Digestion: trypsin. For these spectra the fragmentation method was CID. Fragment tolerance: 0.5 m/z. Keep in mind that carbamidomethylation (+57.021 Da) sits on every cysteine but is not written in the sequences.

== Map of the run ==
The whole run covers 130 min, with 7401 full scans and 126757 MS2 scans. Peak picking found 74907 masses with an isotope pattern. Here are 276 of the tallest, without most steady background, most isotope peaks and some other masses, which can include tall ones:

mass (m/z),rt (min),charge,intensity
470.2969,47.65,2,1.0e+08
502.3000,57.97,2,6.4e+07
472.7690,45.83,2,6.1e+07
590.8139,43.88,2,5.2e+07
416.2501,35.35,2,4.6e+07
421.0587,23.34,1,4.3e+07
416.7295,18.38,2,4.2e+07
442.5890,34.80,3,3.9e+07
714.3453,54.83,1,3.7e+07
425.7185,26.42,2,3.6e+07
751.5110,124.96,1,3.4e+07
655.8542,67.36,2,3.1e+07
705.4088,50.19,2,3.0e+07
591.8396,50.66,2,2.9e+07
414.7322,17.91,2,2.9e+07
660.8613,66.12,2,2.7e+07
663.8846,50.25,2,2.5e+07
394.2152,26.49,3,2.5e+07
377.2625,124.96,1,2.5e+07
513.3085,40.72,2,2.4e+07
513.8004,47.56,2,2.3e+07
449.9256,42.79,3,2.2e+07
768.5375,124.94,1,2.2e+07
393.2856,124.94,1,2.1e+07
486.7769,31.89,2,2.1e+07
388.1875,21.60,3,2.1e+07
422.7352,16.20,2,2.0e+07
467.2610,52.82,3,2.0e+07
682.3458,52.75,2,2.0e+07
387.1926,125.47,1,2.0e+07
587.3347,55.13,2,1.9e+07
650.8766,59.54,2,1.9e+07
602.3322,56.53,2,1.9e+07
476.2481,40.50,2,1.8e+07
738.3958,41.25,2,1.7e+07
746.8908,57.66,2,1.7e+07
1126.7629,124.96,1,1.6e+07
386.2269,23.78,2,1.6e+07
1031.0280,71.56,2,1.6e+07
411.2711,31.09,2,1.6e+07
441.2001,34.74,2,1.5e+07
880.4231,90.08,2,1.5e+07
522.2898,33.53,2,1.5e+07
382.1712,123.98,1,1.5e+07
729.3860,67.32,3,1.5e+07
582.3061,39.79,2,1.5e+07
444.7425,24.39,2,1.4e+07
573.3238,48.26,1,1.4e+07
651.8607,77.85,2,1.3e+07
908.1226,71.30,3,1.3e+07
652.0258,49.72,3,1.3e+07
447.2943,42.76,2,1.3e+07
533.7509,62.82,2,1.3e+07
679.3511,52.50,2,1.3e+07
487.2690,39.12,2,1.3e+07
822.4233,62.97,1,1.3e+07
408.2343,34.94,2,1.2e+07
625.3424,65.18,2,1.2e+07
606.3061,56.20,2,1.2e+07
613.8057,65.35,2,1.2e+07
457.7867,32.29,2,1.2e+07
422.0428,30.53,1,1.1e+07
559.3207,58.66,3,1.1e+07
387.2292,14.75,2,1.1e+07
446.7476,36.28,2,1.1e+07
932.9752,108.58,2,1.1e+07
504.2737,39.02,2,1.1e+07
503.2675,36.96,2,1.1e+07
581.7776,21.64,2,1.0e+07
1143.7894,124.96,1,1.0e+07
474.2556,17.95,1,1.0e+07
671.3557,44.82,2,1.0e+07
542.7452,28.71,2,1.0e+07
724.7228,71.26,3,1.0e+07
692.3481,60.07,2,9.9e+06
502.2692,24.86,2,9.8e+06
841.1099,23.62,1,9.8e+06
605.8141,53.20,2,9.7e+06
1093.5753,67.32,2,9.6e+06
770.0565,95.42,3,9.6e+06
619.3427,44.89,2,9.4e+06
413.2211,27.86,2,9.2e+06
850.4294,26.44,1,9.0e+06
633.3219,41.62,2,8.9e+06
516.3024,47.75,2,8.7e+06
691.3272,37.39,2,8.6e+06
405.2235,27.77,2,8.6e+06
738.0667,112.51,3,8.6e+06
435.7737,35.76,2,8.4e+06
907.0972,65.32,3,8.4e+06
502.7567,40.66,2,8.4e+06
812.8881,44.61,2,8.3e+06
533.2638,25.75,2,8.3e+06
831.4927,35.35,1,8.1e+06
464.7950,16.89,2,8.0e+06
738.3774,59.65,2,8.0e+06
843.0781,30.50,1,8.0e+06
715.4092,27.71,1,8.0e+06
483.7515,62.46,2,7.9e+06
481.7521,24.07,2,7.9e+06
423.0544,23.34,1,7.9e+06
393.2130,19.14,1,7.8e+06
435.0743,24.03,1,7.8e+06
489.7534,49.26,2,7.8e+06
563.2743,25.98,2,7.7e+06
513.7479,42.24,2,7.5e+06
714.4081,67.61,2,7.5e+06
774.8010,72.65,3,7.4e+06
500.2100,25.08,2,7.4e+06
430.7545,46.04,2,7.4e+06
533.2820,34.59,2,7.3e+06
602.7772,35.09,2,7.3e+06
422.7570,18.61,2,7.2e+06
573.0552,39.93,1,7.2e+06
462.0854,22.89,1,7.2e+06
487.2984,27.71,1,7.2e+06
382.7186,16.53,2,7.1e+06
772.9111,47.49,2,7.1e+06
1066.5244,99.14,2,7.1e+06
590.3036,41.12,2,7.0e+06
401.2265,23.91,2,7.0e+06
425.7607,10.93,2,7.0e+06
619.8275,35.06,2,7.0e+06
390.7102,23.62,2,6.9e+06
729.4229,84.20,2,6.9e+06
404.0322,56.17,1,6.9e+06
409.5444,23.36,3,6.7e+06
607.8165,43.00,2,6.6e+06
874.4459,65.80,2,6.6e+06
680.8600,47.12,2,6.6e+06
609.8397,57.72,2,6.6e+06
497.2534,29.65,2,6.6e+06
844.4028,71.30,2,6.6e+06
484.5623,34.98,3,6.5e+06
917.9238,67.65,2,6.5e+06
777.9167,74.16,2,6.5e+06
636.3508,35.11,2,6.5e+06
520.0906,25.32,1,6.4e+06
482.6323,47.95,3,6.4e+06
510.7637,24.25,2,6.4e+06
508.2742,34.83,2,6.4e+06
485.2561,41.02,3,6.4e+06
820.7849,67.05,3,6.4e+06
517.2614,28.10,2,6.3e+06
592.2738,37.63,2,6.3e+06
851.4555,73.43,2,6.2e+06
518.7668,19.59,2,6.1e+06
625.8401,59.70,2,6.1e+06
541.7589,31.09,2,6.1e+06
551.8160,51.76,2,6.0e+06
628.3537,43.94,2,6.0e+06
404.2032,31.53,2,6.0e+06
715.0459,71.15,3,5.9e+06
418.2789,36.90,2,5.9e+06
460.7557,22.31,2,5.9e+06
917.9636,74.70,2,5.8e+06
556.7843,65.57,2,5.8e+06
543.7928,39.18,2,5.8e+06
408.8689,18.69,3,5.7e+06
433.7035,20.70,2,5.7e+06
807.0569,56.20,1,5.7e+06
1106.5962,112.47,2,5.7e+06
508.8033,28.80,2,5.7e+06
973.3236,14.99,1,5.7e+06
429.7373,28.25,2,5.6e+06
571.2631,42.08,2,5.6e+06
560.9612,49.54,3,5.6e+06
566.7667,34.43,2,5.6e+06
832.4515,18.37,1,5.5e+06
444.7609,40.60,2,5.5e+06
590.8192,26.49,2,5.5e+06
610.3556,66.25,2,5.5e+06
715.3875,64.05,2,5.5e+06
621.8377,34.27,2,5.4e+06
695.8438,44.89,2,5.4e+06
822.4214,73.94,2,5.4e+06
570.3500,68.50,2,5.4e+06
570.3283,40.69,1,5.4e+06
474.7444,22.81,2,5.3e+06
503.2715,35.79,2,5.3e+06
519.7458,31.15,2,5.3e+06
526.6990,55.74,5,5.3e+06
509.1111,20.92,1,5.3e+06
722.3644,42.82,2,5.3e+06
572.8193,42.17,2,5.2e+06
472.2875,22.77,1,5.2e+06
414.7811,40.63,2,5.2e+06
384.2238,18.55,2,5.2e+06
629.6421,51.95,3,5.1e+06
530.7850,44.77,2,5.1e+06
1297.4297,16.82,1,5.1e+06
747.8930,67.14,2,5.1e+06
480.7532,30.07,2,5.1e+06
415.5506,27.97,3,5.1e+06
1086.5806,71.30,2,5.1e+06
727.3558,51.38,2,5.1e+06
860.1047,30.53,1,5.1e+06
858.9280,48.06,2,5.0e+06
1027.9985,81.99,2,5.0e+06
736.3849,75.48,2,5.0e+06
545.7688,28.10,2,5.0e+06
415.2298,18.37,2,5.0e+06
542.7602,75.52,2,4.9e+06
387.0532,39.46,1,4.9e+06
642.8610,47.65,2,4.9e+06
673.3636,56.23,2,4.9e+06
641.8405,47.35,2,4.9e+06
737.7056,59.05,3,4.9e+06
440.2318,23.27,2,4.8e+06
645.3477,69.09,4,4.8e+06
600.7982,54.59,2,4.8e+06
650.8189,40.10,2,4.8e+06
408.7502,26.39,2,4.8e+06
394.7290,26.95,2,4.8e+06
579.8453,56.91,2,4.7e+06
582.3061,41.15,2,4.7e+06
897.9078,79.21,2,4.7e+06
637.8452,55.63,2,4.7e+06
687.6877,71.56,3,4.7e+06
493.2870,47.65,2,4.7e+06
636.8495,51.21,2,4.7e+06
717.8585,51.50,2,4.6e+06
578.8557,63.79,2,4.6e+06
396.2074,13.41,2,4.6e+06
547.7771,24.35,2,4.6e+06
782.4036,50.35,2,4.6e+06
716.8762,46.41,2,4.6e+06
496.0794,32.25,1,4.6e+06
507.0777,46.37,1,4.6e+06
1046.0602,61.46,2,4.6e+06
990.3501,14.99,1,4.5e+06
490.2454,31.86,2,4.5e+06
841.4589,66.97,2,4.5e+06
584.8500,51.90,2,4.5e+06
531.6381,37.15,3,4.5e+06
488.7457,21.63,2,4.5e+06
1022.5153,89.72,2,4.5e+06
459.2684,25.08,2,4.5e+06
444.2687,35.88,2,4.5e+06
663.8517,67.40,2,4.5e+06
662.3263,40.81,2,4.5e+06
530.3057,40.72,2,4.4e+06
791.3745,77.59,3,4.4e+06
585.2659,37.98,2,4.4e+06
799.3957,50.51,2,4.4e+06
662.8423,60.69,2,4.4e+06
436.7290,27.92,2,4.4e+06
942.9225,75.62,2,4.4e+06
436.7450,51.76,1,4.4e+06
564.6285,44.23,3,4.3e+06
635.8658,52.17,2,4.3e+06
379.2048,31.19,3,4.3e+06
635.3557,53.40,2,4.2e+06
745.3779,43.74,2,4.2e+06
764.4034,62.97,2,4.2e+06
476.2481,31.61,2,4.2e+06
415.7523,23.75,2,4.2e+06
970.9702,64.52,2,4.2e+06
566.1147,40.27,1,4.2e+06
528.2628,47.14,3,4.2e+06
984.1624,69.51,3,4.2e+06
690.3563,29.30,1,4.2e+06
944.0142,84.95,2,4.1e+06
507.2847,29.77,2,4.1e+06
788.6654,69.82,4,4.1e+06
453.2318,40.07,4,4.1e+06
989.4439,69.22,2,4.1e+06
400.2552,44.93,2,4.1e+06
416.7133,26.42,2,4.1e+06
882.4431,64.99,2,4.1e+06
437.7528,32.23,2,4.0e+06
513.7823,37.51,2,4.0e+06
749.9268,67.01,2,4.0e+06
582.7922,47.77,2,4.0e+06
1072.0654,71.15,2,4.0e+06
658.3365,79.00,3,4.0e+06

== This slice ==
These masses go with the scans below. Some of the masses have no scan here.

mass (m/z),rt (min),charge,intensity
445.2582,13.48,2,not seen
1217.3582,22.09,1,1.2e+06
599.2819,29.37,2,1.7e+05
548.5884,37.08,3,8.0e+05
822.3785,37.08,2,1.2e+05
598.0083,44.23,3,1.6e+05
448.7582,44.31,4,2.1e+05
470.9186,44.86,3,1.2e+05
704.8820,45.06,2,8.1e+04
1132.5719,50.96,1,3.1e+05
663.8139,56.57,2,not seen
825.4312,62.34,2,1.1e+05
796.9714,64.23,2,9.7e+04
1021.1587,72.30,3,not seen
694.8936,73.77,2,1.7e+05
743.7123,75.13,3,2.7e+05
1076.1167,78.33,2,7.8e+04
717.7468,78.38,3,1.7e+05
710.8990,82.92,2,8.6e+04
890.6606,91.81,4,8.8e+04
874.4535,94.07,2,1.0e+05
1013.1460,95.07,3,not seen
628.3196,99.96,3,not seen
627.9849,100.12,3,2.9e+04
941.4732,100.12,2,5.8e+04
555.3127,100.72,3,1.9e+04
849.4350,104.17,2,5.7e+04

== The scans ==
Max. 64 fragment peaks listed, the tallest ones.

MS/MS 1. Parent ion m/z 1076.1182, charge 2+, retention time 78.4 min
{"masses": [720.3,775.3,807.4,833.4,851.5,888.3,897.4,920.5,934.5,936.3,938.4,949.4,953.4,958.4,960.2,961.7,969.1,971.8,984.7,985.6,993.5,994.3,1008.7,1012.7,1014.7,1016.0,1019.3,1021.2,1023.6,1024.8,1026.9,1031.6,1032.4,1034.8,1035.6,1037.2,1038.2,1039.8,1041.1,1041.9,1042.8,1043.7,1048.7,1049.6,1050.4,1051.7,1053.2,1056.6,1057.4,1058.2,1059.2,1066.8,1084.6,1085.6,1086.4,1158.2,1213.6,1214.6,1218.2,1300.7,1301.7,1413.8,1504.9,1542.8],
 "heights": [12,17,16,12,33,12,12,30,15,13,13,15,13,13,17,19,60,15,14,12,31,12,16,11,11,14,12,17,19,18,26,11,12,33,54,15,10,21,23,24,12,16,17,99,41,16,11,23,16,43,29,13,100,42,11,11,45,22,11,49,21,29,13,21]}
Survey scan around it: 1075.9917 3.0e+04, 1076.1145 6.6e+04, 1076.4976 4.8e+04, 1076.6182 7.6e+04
Candidate: LTPLAIELSEPVIQGGLTTAK
Confidence: confident, 99%
Explained peaks: 775.3 [y_8], 888.3 [y_9], 1084.6 [y_11], 1213.6 [y_12], 1300.7 [y_13], 1413.8 [y_14], 1542.8 [y_15], 969.1 [y_19++], 851.5 [b_8], 938.4 [b_9], 1504.9 [b_14], 720.3 [b_7-H2O], 833.4 [b_8-H2O], 1049.6 [b_10-H2O], 920.5 [b_9-H2O or y_18++], 1050.4 [b_10-H2O M+1], 1085.6 [y_11 M+1], 1214.6 [y_12 M+1], 1301.7 [y_13 M+1]

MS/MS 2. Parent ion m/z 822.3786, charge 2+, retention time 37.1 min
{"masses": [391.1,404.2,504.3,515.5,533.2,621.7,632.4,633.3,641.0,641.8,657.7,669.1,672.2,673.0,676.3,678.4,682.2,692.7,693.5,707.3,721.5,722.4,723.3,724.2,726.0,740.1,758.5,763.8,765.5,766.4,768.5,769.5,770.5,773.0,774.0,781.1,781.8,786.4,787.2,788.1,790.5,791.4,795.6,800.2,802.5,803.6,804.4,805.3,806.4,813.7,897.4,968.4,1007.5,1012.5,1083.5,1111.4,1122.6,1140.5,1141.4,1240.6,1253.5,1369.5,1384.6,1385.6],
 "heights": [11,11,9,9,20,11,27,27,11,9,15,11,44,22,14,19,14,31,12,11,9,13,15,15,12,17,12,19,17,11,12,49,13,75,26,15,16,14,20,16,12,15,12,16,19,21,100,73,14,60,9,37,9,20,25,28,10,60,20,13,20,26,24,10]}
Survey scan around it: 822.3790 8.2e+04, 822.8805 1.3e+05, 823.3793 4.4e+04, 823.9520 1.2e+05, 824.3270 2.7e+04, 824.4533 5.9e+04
Candidate: VCMLGDAQHVEEAGK
Confidence: confident, 99%
Explained peaks: 404.2 [y_4], 533.2 [y_5], 632.4 [y_6], 769.5 [y_7], 897.4 [y_8], 968.4 [y_9], 1083.5 [y_10], 1140.5 [y_11], 1253.5 [y_12], 1384.6 [y_13], 692.7 [y_13++], 773.0 [y_14++], 391.1 [b_3], 504.3 [b_4], 676.3 [b_6], 1012.5 [b_9], 1111.4 [b_10], 1240.6 [b_11], 1369.5 [b_12], 813.7 [prec-H2O++], 770.5 [y_7 M+1], 1141.4 [y_11 M+1], 1385.6 [y_13 M+1]

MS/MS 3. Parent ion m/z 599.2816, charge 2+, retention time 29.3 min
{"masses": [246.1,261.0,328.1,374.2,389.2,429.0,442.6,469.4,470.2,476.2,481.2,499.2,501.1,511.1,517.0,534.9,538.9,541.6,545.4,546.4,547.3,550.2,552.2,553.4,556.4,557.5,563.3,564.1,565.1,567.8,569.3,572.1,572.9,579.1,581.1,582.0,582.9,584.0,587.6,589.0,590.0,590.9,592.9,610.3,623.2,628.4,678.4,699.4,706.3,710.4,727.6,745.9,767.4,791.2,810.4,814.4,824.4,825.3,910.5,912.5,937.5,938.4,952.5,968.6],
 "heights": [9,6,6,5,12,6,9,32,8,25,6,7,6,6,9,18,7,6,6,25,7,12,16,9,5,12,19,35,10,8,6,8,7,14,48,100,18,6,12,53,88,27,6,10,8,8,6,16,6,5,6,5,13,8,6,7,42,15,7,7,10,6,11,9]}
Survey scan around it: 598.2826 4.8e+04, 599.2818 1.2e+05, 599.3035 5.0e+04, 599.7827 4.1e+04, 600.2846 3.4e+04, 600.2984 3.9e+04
Candidate: EMIGGSAYGGQK
Confidence: confident, 99%
Explained peaks: 389.2 [y_4], 552.2 [y_5], 623.2 [y_6], 710.4 [y_7], 767.4 [y_8], 824.4 [y_9], 937.5 [y_10], 469.4 [y_10++], 534.9 [y_11++], 261.0 [b_2], 374.2 [b_3], 628.4 [b_7-H2O], 590.0 [prec-H2O++], 825.3 [y_9 M+1], 938.4 [y_10 M+1]

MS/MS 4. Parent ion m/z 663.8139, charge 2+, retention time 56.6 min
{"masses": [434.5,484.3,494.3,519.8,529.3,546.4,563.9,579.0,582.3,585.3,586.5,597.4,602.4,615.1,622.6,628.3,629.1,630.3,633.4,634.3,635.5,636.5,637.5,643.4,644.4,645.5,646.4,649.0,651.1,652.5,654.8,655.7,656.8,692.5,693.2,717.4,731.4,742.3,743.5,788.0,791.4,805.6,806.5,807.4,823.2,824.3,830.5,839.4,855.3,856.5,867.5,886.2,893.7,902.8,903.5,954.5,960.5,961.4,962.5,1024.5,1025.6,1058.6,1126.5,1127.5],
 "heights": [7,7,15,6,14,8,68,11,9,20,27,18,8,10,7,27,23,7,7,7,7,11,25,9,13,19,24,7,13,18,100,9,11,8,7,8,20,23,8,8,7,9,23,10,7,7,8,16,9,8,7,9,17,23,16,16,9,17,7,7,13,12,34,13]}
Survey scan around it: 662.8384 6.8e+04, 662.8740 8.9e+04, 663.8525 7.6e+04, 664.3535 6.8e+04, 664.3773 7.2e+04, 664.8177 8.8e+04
Candidate: GIDWIYTSDEK
Confidence: leaning, 65%
Explained peaks: 742.3 [y_6], 855.3 [y_7], 635.5 [y_10++], 585.3 [b_5], 1024.5 [y_8-NH3], 579.0 [y_9++ or y_5], 654.8 [prec-H2O++]

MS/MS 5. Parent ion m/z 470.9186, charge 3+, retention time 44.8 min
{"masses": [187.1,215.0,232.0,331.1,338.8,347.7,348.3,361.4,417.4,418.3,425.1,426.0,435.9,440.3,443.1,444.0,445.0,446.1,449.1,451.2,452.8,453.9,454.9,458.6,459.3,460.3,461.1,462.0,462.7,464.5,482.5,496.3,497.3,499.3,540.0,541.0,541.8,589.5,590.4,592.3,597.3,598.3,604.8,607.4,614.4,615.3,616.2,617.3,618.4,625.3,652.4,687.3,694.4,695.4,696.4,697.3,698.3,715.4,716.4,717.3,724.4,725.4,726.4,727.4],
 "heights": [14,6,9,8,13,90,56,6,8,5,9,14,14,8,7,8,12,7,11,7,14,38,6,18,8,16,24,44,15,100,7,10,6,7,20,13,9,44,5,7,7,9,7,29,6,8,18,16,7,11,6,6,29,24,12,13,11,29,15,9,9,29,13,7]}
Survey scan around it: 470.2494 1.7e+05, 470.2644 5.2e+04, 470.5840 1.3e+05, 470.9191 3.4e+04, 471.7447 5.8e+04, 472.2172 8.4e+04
Candidate: CAVDLGVPTAIHR via the M+2 peak
Confidence: confident, 99%
Explained peaks: 425.1 [y_3], 496.3 [y_4], 597.3 [y_5], 694.4 [y_6], 347.7 [y_6++], 426.0 [y_8++], 482.5 [y_9++], 540.0 [y_10++], 589.5 [y_11++], 232.0 [b_2], 331.1 [b_3], 616.2 [b_6], 715.4 [b_7], 464.5 [prec-H2O+++], 716.4 [b_7 M+1]

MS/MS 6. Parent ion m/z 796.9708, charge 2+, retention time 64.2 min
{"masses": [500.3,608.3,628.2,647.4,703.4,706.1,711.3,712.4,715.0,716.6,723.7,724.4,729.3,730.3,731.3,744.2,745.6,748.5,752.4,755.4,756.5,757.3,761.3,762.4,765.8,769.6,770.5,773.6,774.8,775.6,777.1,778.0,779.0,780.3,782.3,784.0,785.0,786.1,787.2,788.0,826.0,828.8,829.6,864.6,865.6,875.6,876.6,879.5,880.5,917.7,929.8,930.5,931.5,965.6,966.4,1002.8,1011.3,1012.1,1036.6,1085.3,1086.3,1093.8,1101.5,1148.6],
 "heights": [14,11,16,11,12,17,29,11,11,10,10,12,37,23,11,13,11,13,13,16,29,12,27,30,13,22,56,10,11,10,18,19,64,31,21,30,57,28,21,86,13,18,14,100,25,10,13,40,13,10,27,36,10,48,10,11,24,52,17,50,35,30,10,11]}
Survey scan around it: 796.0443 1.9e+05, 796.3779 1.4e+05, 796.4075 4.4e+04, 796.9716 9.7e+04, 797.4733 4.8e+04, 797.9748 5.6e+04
Candidate: LLSDAGATPPAVVLIR
Confidence: fairly confident, 90%
Explained peaks: 864.6 [y_8], 965.6 [y_9], 1036.6 [y_10], 1093.8 [y_11], 628.2 [b_7], 729.3 [b_8], 711.3 [b_8-H2O], 500.3 [b_5 or y_4], 788.0 [prec-H2O++], 712.4 [b_8-H2O M+1], 865.6 [y_8 M+1], 966.4 [y_9 M+1]

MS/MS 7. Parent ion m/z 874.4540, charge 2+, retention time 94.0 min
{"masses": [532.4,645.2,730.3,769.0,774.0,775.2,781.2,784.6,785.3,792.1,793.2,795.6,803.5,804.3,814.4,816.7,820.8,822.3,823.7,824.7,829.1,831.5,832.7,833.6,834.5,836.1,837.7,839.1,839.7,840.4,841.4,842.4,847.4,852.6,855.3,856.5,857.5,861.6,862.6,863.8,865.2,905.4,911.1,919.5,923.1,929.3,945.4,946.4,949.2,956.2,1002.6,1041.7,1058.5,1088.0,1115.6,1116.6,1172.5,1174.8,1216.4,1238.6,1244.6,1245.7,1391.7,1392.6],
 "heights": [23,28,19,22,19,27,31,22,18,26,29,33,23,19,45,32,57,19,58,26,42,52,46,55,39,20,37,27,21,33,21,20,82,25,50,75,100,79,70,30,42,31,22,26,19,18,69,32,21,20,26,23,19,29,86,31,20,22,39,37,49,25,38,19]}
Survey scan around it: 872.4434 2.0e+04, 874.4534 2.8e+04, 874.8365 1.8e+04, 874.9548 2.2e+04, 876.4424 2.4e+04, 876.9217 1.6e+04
Candidate: GEGLFEGLNWLSNALK
Confidence: confident, 99%
Explained peaks: 532.4 [y_5], 831.5 [y_7], 945.4 [y_8], 1058.5 [y_9], 1115.6 [y_10], 1244.6 [y_11], 1391.7 [y_12], 803.5 [b_8], 1216.4 [b_11], 785.3 [b_8-H2O], 865.2 [prec-H2O++], 946.4 [y_8 M+1], 1116.6 [y_10 M+1], 1245.7 [y_11 M+1], 1392.6 [y_12 M+1]

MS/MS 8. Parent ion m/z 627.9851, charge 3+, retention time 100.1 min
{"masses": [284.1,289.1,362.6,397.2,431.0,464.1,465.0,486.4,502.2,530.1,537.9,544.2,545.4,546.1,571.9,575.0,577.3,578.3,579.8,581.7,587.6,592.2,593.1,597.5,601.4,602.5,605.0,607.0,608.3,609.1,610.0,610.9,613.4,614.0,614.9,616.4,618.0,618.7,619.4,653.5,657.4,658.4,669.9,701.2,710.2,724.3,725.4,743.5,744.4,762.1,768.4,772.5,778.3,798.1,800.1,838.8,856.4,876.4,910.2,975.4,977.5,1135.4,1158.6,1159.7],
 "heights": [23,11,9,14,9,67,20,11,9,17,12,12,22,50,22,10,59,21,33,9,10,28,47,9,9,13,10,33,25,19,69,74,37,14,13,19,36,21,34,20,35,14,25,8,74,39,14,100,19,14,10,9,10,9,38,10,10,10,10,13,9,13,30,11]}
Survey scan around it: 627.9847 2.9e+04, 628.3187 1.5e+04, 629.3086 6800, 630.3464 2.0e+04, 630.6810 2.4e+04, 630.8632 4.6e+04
Candidate: GLLLFIDEADAFLCER
Confidence: confident, 99%
Explained peaks: 464.1 [y_3], 577.3 [y_4], 289.1 [y_4++], 724.3 [y_5], 362.6 [y_5++], 910.2 [y_7], 613.4 [y_10++], 669.9 [y_11++], 743.5 [y_12++], 800.1 [y_13++], 856.4 [y_14++], 284.1 [b_3], 397.2 [b_4], 657.4 [b_6], 772.5 [b_7], 1158.6 [b_11], 579.8 [b_11++], 653.5 [b_12++], 710.2 [b_13++], 778.3 [y_6-NH3], 544.2 [b_10++ or b_5], 465.0 [y_3 M+1], 578.3 [y_4 M+1], 658.4 [b_6 M+1], 725.4 [y_5 M+1], 1159.7 [b_11 M+1]

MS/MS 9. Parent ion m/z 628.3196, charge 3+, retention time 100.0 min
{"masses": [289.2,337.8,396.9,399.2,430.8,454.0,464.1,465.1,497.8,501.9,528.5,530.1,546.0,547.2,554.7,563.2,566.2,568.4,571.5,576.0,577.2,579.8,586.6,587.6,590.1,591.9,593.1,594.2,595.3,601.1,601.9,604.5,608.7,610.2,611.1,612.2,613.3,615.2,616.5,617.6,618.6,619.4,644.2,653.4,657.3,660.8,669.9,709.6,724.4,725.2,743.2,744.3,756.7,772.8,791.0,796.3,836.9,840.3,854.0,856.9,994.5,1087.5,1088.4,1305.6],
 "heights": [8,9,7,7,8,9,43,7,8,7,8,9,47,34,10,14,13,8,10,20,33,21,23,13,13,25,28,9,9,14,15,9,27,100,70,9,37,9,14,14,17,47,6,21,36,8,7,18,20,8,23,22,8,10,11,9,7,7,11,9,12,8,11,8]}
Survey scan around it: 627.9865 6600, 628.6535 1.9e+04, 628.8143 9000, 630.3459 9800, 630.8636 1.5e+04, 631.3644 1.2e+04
Candidate: GLLLFIDEADAFLCER via the M+1 peak
Confidence: confident, 99%
Explained peaks: 464.1 [y_3], 577.2 [y_4], 289.2 [y_4++], 724.4 [y_5], 613.3 [y_10++], 669.9 [y_11++], 743.2 [y_12++], 856.9 [y_14++], 657.3 [b_6], 1087.5 [b_10], 579.8 [b_11++], 1305.6 [b_12], 653.4 [b_12++], 791.0 [y_13-H2O++], 644.2 [b_12-H2O++], 465.1 [y_3 M+1], 725.2 [y_5 M+1]

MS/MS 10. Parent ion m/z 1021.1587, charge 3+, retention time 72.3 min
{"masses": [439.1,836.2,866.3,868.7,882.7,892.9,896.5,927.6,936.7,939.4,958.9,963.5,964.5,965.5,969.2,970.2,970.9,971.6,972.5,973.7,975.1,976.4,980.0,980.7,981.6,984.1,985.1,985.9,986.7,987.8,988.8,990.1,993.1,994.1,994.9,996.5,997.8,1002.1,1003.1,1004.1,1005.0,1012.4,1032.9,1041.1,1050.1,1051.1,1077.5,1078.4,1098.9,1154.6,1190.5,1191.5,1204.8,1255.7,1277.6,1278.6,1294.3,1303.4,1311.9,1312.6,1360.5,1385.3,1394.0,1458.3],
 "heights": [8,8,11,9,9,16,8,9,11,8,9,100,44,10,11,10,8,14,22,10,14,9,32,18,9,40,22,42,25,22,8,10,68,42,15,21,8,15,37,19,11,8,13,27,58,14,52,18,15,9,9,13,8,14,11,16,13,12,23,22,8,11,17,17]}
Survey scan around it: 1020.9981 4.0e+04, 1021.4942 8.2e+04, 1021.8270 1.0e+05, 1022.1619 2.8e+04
Candidate: SSHLPLTEFDQALDTESLNPGEQIYEK
Confidence: fairly confident, 90%
Explained peaks: 439.1 [y_3], 866.3 [y_7], 963.5 [y_8], 1077.5 [y_9], 1190.5 [y_10], 1277.6 [y_11], 868.7 [y_15++], 1012.4 [b_9], 892.9 [b_16++], 936.7 [b_17++], 993.1 [b_18++], 1050.1 [b_19++], 1191.5 [b_22++], 1394.0 [b_25++], 1458.3 [b_26++], 927.6 [b_17-H2O++], 984.1 [b_18-H2O++], 1041.1 [b_19-H2O++], 1098.9 [b_20++ or y_19++], 1255.7 [b_11 or b_23++], 964.5 [y_8 M+1], 1078.4 [y_9 M+1]

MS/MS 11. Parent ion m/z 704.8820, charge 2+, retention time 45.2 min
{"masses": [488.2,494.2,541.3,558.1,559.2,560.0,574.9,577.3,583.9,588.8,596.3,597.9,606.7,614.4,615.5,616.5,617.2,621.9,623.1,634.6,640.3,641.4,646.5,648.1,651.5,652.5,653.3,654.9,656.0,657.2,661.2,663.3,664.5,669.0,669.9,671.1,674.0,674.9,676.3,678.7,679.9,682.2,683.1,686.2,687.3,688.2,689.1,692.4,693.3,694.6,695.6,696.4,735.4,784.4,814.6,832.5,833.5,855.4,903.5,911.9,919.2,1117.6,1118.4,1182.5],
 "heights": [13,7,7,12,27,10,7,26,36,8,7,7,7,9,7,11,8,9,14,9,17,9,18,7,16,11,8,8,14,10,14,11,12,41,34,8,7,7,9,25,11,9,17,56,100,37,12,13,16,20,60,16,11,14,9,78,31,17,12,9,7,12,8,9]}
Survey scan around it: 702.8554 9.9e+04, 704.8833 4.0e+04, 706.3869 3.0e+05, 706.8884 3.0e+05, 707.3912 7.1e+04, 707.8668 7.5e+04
Candidate: no reliable match

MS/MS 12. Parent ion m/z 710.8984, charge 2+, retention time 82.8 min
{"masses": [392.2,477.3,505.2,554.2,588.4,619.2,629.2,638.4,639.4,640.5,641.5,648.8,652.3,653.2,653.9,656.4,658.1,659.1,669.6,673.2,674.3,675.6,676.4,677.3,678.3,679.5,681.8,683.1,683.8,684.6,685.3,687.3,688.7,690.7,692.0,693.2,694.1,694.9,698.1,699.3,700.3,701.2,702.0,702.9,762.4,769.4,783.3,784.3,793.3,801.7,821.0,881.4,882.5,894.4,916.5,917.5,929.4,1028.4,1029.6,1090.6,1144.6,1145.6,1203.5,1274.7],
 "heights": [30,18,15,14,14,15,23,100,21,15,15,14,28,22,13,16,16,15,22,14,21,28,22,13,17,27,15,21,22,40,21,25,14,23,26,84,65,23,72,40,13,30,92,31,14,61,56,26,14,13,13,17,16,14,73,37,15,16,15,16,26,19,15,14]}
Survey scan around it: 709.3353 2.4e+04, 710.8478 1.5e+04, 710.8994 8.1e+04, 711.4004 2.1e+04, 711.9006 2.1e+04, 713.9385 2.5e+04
Candidate: YLDIFMPPLIAK
Confidence: confident, 99%
Explained peaks: 638.4 [y_6], 769.4 [y_7], 916.5 [y_8], 1029.6 [y_9], 1144.6 [y_10], 392.2 [b_3], 505.2 [b_4], 652.3 [b_5], 783.3 [b_6], 1090.6 [b_9], 1203.5 [b_10], 1274.7 [b_11], 477.3 [a_4], 702.0 [prec-H2O++], 639.4 [y_6 M+1], 784.3 [b_6 M+1], 917.5 [y_8 M+1], 1145.6 [y_10 M+1]

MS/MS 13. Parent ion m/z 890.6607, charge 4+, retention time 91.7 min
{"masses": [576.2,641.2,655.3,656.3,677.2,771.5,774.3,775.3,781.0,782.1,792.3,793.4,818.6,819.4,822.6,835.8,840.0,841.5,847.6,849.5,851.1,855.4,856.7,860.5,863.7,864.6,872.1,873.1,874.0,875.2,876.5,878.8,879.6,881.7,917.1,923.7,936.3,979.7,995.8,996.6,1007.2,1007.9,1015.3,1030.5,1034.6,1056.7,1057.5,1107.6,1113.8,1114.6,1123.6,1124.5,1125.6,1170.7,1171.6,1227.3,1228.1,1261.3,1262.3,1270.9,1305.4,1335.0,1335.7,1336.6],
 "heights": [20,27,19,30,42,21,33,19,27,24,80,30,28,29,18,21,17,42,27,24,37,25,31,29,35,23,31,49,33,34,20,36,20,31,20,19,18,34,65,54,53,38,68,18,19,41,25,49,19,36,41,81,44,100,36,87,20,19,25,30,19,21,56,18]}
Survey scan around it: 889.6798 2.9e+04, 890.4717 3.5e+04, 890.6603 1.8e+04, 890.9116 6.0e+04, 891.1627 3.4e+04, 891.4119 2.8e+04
Candidate: DELETALIEHEMGDADTIKDIISEVDTDNDGR
Confidence: fairly confident, 90%
Explained peaks: 576.2 [y_5], 677.2 [y_6], 792.3 [y_7], 1107.6 [y_10], 849.5 [y_23+++], 936.3 [b_17++], 1056.7 [b_19++], 1113.8 [b_20++], 1170.7 [b_21++], 781.0 [b_21+++], 1227.3 [b_22++], 1270.9 [b_23++], 847.6 [b_23+++], 1335.0 [b_24++], 923.7 [b_25+++], 995.8 [b_27+++], 876.5 [b_16-H2O++], 641.2 [b_6-H2O or b_11++], 793.4 [y_7 M+1]

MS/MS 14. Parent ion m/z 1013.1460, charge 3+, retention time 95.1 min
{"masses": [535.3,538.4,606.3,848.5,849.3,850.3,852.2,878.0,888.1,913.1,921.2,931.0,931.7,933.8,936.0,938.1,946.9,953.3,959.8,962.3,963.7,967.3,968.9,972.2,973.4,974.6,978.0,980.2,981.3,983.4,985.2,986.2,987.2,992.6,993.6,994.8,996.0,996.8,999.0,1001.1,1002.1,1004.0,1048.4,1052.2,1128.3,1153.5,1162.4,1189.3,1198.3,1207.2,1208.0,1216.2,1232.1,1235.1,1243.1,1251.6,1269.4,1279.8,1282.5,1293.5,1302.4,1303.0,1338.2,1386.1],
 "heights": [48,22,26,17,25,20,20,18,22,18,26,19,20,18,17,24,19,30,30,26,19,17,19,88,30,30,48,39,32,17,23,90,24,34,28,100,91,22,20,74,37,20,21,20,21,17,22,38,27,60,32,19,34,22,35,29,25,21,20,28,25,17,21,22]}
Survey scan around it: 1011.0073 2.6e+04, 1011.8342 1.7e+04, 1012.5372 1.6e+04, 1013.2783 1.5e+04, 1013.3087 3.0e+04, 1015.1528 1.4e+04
Candidate: DPETLSPGLTENPFANAFDEATLATMQR via the M+1 peak
Confidence: tentative, 60%
Explained peaks: 535.3 [y_4], 606.3 [y_5], 1282.5 [y_11], 878.0 [b_17++], 1216.2 [b_23++], 1251.6 [b_24++], 1302.4 [b_25++], 1207.2 [b_23-H2O++]

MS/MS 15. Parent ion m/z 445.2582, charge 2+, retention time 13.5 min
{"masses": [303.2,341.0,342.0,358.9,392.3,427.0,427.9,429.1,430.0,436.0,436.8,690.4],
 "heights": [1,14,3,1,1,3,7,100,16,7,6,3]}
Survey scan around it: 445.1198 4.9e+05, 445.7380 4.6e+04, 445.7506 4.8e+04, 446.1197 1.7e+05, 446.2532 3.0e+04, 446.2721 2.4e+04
Candidate: no peptide assigned

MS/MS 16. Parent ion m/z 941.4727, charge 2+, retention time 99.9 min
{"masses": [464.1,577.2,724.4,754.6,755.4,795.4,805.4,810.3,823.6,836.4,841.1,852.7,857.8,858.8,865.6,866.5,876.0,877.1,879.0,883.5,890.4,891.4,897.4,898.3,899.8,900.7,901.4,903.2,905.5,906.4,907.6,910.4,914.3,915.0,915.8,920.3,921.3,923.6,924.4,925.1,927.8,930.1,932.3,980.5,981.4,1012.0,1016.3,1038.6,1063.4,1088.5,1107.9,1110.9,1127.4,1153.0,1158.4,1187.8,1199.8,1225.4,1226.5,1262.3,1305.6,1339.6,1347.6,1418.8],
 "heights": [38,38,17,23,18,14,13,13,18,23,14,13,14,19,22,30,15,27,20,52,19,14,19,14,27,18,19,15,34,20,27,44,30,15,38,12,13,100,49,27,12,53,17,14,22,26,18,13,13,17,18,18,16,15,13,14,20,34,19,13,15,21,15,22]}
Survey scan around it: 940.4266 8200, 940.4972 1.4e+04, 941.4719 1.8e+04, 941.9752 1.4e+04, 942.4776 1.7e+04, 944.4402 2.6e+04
The same neutral mass as scan 8, at another charge and at about the same time. Shared peaks include that scan's b_11, y_3, y_4, y_5 and y_7.
Candidate: GLLLFIDEADAFLCER
Confidence: confident, 99%
Explained peaks: 464.1 [y_3], 577.2 [y_4], 724.4 [y_5], 795.4 [y_6], 910.4 [y_7], 981.4 [y_8], 1225.4 [y_10], 901.4 [b_8], 1158.4 [b_11], 1305.6 [b_12], 1418.8 [b_13], 883.5 [b_8-H2O], 932.3 [prec-H2O++], 1226.5 [y_10 M+1]

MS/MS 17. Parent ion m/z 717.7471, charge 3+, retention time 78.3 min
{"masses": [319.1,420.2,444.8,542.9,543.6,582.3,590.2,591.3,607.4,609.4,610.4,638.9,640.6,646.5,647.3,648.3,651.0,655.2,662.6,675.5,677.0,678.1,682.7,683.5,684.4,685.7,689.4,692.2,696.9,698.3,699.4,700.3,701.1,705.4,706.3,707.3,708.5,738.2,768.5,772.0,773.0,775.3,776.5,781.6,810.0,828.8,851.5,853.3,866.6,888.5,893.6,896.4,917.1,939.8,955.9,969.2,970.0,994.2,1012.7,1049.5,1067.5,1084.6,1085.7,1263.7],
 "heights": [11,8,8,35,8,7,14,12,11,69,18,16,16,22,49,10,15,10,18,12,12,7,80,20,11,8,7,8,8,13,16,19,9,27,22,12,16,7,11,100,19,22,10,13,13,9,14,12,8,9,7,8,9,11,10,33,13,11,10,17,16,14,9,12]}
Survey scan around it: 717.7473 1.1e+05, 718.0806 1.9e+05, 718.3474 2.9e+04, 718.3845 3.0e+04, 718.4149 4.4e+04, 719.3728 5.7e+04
The same neutral mass as scan 1, in a different charge state and at about the same time. The peaks in common include that scan's b_8, y_8, y_9, y_11 and y_19++.
Candidate: LTPLAIELSEPVIQGGLTTAK
Confidence: confident, 99%
Explained peaks: 319.1 [y_3], 420.2 [y_4], 590.2 [y_6], 647.3 [y_7], 775.3 [y_8], 888.5 [y_9], 444.8 [y_9++], 1084.6 [y_11], 542.9 [y_11++], 607.4 [y_12++], 651.0 [y_13++], 772.0 [y_15++], 969.2 [y_19++], 609.4 [b_6], 851.5 [b_8], 1067.5 [b_10], 1263.7 [b_12], 689.4 [b_13++], 781.6 [b_15++], 810.0 [b_16++], 866.6 [b_17++], 917.1 [b_18++], 994.2 [b_20-H2O++], 610.4 [b_6 M+1], 648.3 [y_7 M+1], 776.5 [y_8 M+1], 1085.7 [y_11 M+1]

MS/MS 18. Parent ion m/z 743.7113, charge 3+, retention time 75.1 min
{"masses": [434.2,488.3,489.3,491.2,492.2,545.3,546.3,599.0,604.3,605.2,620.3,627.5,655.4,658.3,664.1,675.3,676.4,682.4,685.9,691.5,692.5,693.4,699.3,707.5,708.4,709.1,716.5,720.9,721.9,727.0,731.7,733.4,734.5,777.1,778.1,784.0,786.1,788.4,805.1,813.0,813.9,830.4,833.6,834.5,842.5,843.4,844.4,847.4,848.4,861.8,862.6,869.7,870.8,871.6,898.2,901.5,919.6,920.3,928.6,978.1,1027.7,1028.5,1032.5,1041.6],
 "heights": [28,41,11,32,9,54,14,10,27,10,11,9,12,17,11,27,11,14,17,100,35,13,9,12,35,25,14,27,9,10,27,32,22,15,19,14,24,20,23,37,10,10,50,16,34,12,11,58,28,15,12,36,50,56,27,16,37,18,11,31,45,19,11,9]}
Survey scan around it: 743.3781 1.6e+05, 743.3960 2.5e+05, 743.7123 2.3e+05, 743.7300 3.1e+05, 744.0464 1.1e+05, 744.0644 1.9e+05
Candidate: HIPVISGAQM[+15.9949]M[+15.9949]GMVSIGDVVR
Confidence: doubtful, 30%
Other candidates: HIPVISGTEMMGMVSIGDVVR via the M+1 peak (doubtful, 10%); HIPVISGAQM[+15.9949]MGM[+15.9949]VSIGDVVR (doubtful, 5%)
Explained peaks (top candidate): 488.3 [y_4], 545.3 [y_5], 658.3 [y_6], 1032.5 [y_10], 664.1 [y_12++], 871.6 [b_17++], 489.3 [y_4 M+1], 546.3 [y_5 M+1]

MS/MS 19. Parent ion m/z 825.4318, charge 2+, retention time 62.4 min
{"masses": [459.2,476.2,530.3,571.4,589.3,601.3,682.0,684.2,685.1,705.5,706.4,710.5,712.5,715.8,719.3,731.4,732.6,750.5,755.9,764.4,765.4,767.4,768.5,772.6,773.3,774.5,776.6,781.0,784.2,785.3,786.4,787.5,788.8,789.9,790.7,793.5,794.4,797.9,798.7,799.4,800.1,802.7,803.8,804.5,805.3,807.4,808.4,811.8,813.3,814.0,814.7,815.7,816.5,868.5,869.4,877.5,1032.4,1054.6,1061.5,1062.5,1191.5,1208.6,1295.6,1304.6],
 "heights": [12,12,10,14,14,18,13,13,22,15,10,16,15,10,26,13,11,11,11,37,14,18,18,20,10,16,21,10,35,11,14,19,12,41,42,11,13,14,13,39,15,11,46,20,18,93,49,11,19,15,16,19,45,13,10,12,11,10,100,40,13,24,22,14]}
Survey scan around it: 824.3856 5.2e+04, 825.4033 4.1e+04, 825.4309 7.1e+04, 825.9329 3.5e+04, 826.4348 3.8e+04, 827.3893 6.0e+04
Candidate: LLGASFPNMTAAEVTK
Confidence: confident, 99%
Explained peaks: 476.2 [y_4], 719.3 [y_7], 1061.5 [y_10], 1208.6 [y_11], 1295.6 [y_12], 712.5 [y_14++], 589.3 [b_6], 1032.4 [b_10], 459.2 [y_4-NH3], 530.3 [y_5-NH3], 601.3 [y_6-NH3], 571.4 [b_6-H2O], 816.5 [prec-H2O++], 1062.5 [y_10 M+1]

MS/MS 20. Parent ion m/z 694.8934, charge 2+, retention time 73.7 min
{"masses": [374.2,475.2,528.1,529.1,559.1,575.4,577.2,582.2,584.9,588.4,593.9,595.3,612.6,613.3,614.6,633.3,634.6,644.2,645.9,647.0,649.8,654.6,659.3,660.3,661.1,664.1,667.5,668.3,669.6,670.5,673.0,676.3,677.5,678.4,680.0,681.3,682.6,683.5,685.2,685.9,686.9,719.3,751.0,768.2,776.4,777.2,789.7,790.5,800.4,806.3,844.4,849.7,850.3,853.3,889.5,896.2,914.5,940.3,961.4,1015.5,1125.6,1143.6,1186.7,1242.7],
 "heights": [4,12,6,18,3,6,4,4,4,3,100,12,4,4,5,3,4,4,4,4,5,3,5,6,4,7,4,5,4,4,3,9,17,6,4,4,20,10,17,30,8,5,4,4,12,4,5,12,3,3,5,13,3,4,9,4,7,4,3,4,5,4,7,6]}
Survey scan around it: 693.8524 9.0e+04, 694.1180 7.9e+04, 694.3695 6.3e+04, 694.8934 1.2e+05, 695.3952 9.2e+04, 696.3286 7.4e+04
Candidate: TTPSLLGMLTQVK
Confidence: confident, 99%
Explained peaks: 374.2 [y_3], 475.2 [y_4], 588.4 [y_5], 719.3 [y_6], 776.4 [y_7], 889.5 [y_8], 1186.7 [y_11], 593.9 [y_11++], 613.3 [b_6], 670.5 [b_7], 914.5 [b_9], 1015.5 [b_10], 1143.6 [b_11], 1242.7 [b_12], 595.3 [b_6-H2O], 1125.6 [b_11-H2O], 685.9 [prec-H2O++], 777.2 [y_7 M+1]

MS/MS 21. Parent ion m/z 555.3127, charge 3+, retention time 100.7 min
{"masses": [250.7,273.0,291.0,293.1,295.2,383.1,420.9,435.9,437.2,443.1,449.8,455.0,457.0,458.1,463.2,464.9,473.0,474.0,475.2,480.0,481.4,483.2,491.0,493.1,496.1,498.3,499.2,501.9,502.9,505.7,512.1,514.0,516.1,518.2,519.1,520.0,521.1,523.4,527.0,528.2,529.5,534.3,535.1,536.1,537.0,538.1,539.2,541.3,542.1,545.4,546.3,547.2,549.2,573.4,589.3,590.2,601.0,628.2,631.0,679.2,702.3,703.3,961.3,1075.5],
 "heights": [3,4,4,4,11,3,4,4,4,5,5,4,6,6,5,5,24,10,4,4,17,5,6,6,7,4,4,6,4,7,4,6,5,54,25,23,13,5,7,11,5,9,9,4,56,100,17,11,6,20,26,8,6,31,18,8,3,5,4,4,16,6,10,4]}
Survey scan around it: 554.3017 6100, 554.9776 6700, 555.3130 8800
Candidate: ADIYAAVSAVLAPFVR via the M+1 peak
Confidence: confident, 99%
Explained peaks: 518.2 [y_4], 589.3 [y_5], 295.2 [y_5++], 702.3 [y_6], 601.0 [y_12++], 463.2 [b_4], 534.3 [b_5], 961.3 [b_10], 481.4 [b_10++], 538.1 [b_11++], 573.4 [b_12++], 519.1 [y_4 M+1], 590.2 [y_5 M+1], 703.3 [y_6 M+1]

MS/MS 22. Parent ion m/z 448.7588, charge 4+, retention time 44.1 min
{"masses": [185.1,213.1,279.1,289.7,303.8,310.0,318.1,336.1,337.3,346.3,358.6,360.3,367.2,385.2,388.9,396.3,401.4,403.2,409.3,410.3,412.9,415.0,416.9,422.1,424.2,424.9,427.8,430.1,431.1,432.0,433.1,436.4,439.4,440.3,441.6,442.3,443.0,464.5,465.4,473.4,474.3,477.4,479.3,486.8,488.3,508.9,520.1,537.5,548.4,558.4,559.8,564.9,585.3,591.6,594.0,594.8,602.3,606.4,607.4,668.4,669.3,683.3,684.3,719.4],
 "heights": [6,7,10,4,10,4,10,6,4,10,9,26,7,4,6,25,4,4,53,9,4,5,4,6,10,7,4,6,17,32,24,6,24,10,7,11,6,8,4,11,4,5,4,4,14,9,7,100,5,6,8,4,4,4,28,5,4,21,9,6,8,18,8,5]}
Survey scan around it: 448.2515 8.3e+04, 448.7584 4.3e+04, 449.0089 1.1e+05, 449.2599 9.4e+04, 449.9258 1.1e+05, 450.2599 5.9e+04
Candidate: LHIIELGAQPGKPGFSK
Confidence: confident, 99%
Explained peaks: 409.3 [y_8++], 473.4 [y_9++], 508.9 [y_10++], 537.5 [y_11++], 594.0 [y_12++], 439.4 [y_13+++], 477.4 [b_4], 606.4 [b_5], 303.8 [b_5++], 719.4 [b_6], 360.3 [b_6++], 424.2 [b_8++], 488.3 [b_9++], 346.3 [b_3-H2O], 607.4 [b_5 M+1]

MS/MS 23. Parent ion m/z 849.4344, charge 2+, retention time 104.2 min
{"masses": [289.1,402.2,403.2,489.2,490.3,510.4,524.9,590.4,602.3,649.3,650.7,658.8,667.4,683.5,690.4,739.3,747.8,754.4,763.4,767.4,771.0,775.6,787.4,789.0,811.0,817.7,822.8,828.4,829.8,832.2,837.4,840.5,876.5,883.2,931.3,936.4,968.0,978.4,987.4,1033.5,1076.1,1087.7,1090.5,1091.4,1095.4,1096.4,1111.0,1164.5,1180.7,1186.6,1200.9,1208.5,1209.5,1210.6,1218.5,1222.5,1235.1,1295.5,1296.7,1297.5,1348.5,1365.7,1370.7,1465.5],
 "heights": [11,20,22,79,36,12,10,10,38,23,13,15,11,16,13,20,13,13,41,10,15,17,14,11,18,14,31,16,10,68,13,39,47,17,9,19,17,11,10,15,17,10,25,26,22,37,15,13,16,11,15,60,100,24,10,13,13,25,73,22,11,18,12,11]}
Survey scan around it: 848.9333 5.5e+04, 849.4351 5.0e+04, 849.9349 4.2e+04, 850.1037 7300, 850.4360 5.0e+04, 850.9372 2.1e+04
Candidate: DMVNFFDLLLSPASK via the M+1 peak
Confidence: leaning, 75%
Explained peaks: 402.2 [y_4], 489.2 [y_5], 602.3 [y_6], 828.4 [y_8], 1090.5 [y_10], 1095.4 [b_9], 1208.5 [b_10], 1295.5 [b_11]

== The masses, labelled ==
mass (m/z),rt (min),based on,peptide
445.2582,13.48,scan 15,unknown
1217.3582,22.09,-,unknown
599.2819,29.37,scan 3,EMIGGSAYGGQK
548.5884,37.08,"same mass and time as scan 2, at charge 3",VCMLGDAQHVEEAGK
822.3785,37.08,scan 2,VCMLGDAQHVEEAGK
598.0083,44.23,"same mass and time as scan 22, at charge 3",LHIIELGAQPGKPGFSK
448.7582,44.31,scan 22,LHIIELGAQPGKPGFSK
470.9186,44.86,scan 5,CAVDLGVPTAIHR via the M+2 peak
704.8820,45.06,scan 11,unknown
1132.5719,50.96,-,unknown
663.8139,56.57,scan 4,GIDWIYTSDEK (uncertain)
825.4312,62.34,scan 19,LLGASFPNMTAAEVTK
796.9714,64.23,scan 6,LLSDAGATPPAVVLIR
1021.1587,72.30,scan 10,SSHLPLTEFDQALDTESLNPGEQIYEK
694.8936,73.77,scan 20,TTPSLLGMLTQVK
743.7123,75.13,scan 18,HIPVISGAQM[+15.9949]M[+15.9949]GMVSIGDVVR (only a guess)
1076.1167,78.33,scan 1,LTPLAIELSEPVIQGGLTTAK
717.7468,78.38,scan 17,LTPLAIELSEPVIQGGLTTAK
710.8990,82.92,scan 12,YLDIFMPPLIAK
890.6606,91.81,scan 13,DELETALIEHEMGDADTIKDIISEVDTDNDGR
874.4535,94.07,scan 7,GEGLFEGLNWLSNALK
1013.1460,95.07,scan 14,DPETLSPGLTENPFANAFDEATLATMQR via the M+1 peak (uncertain)
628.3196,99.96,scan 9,GLLLFIDEADAFLCER via the M+1 peak
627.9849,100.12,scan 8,GLLLFIDEADAFLCER
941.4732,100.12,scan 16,GLLLFIDEADAFLCER
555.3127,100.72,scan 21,ADIYAAVSAVLAPFVR via the M+1 peak
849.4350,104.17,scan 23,DMVNFFDLLLSPASK via the M+1 peak (uncertain)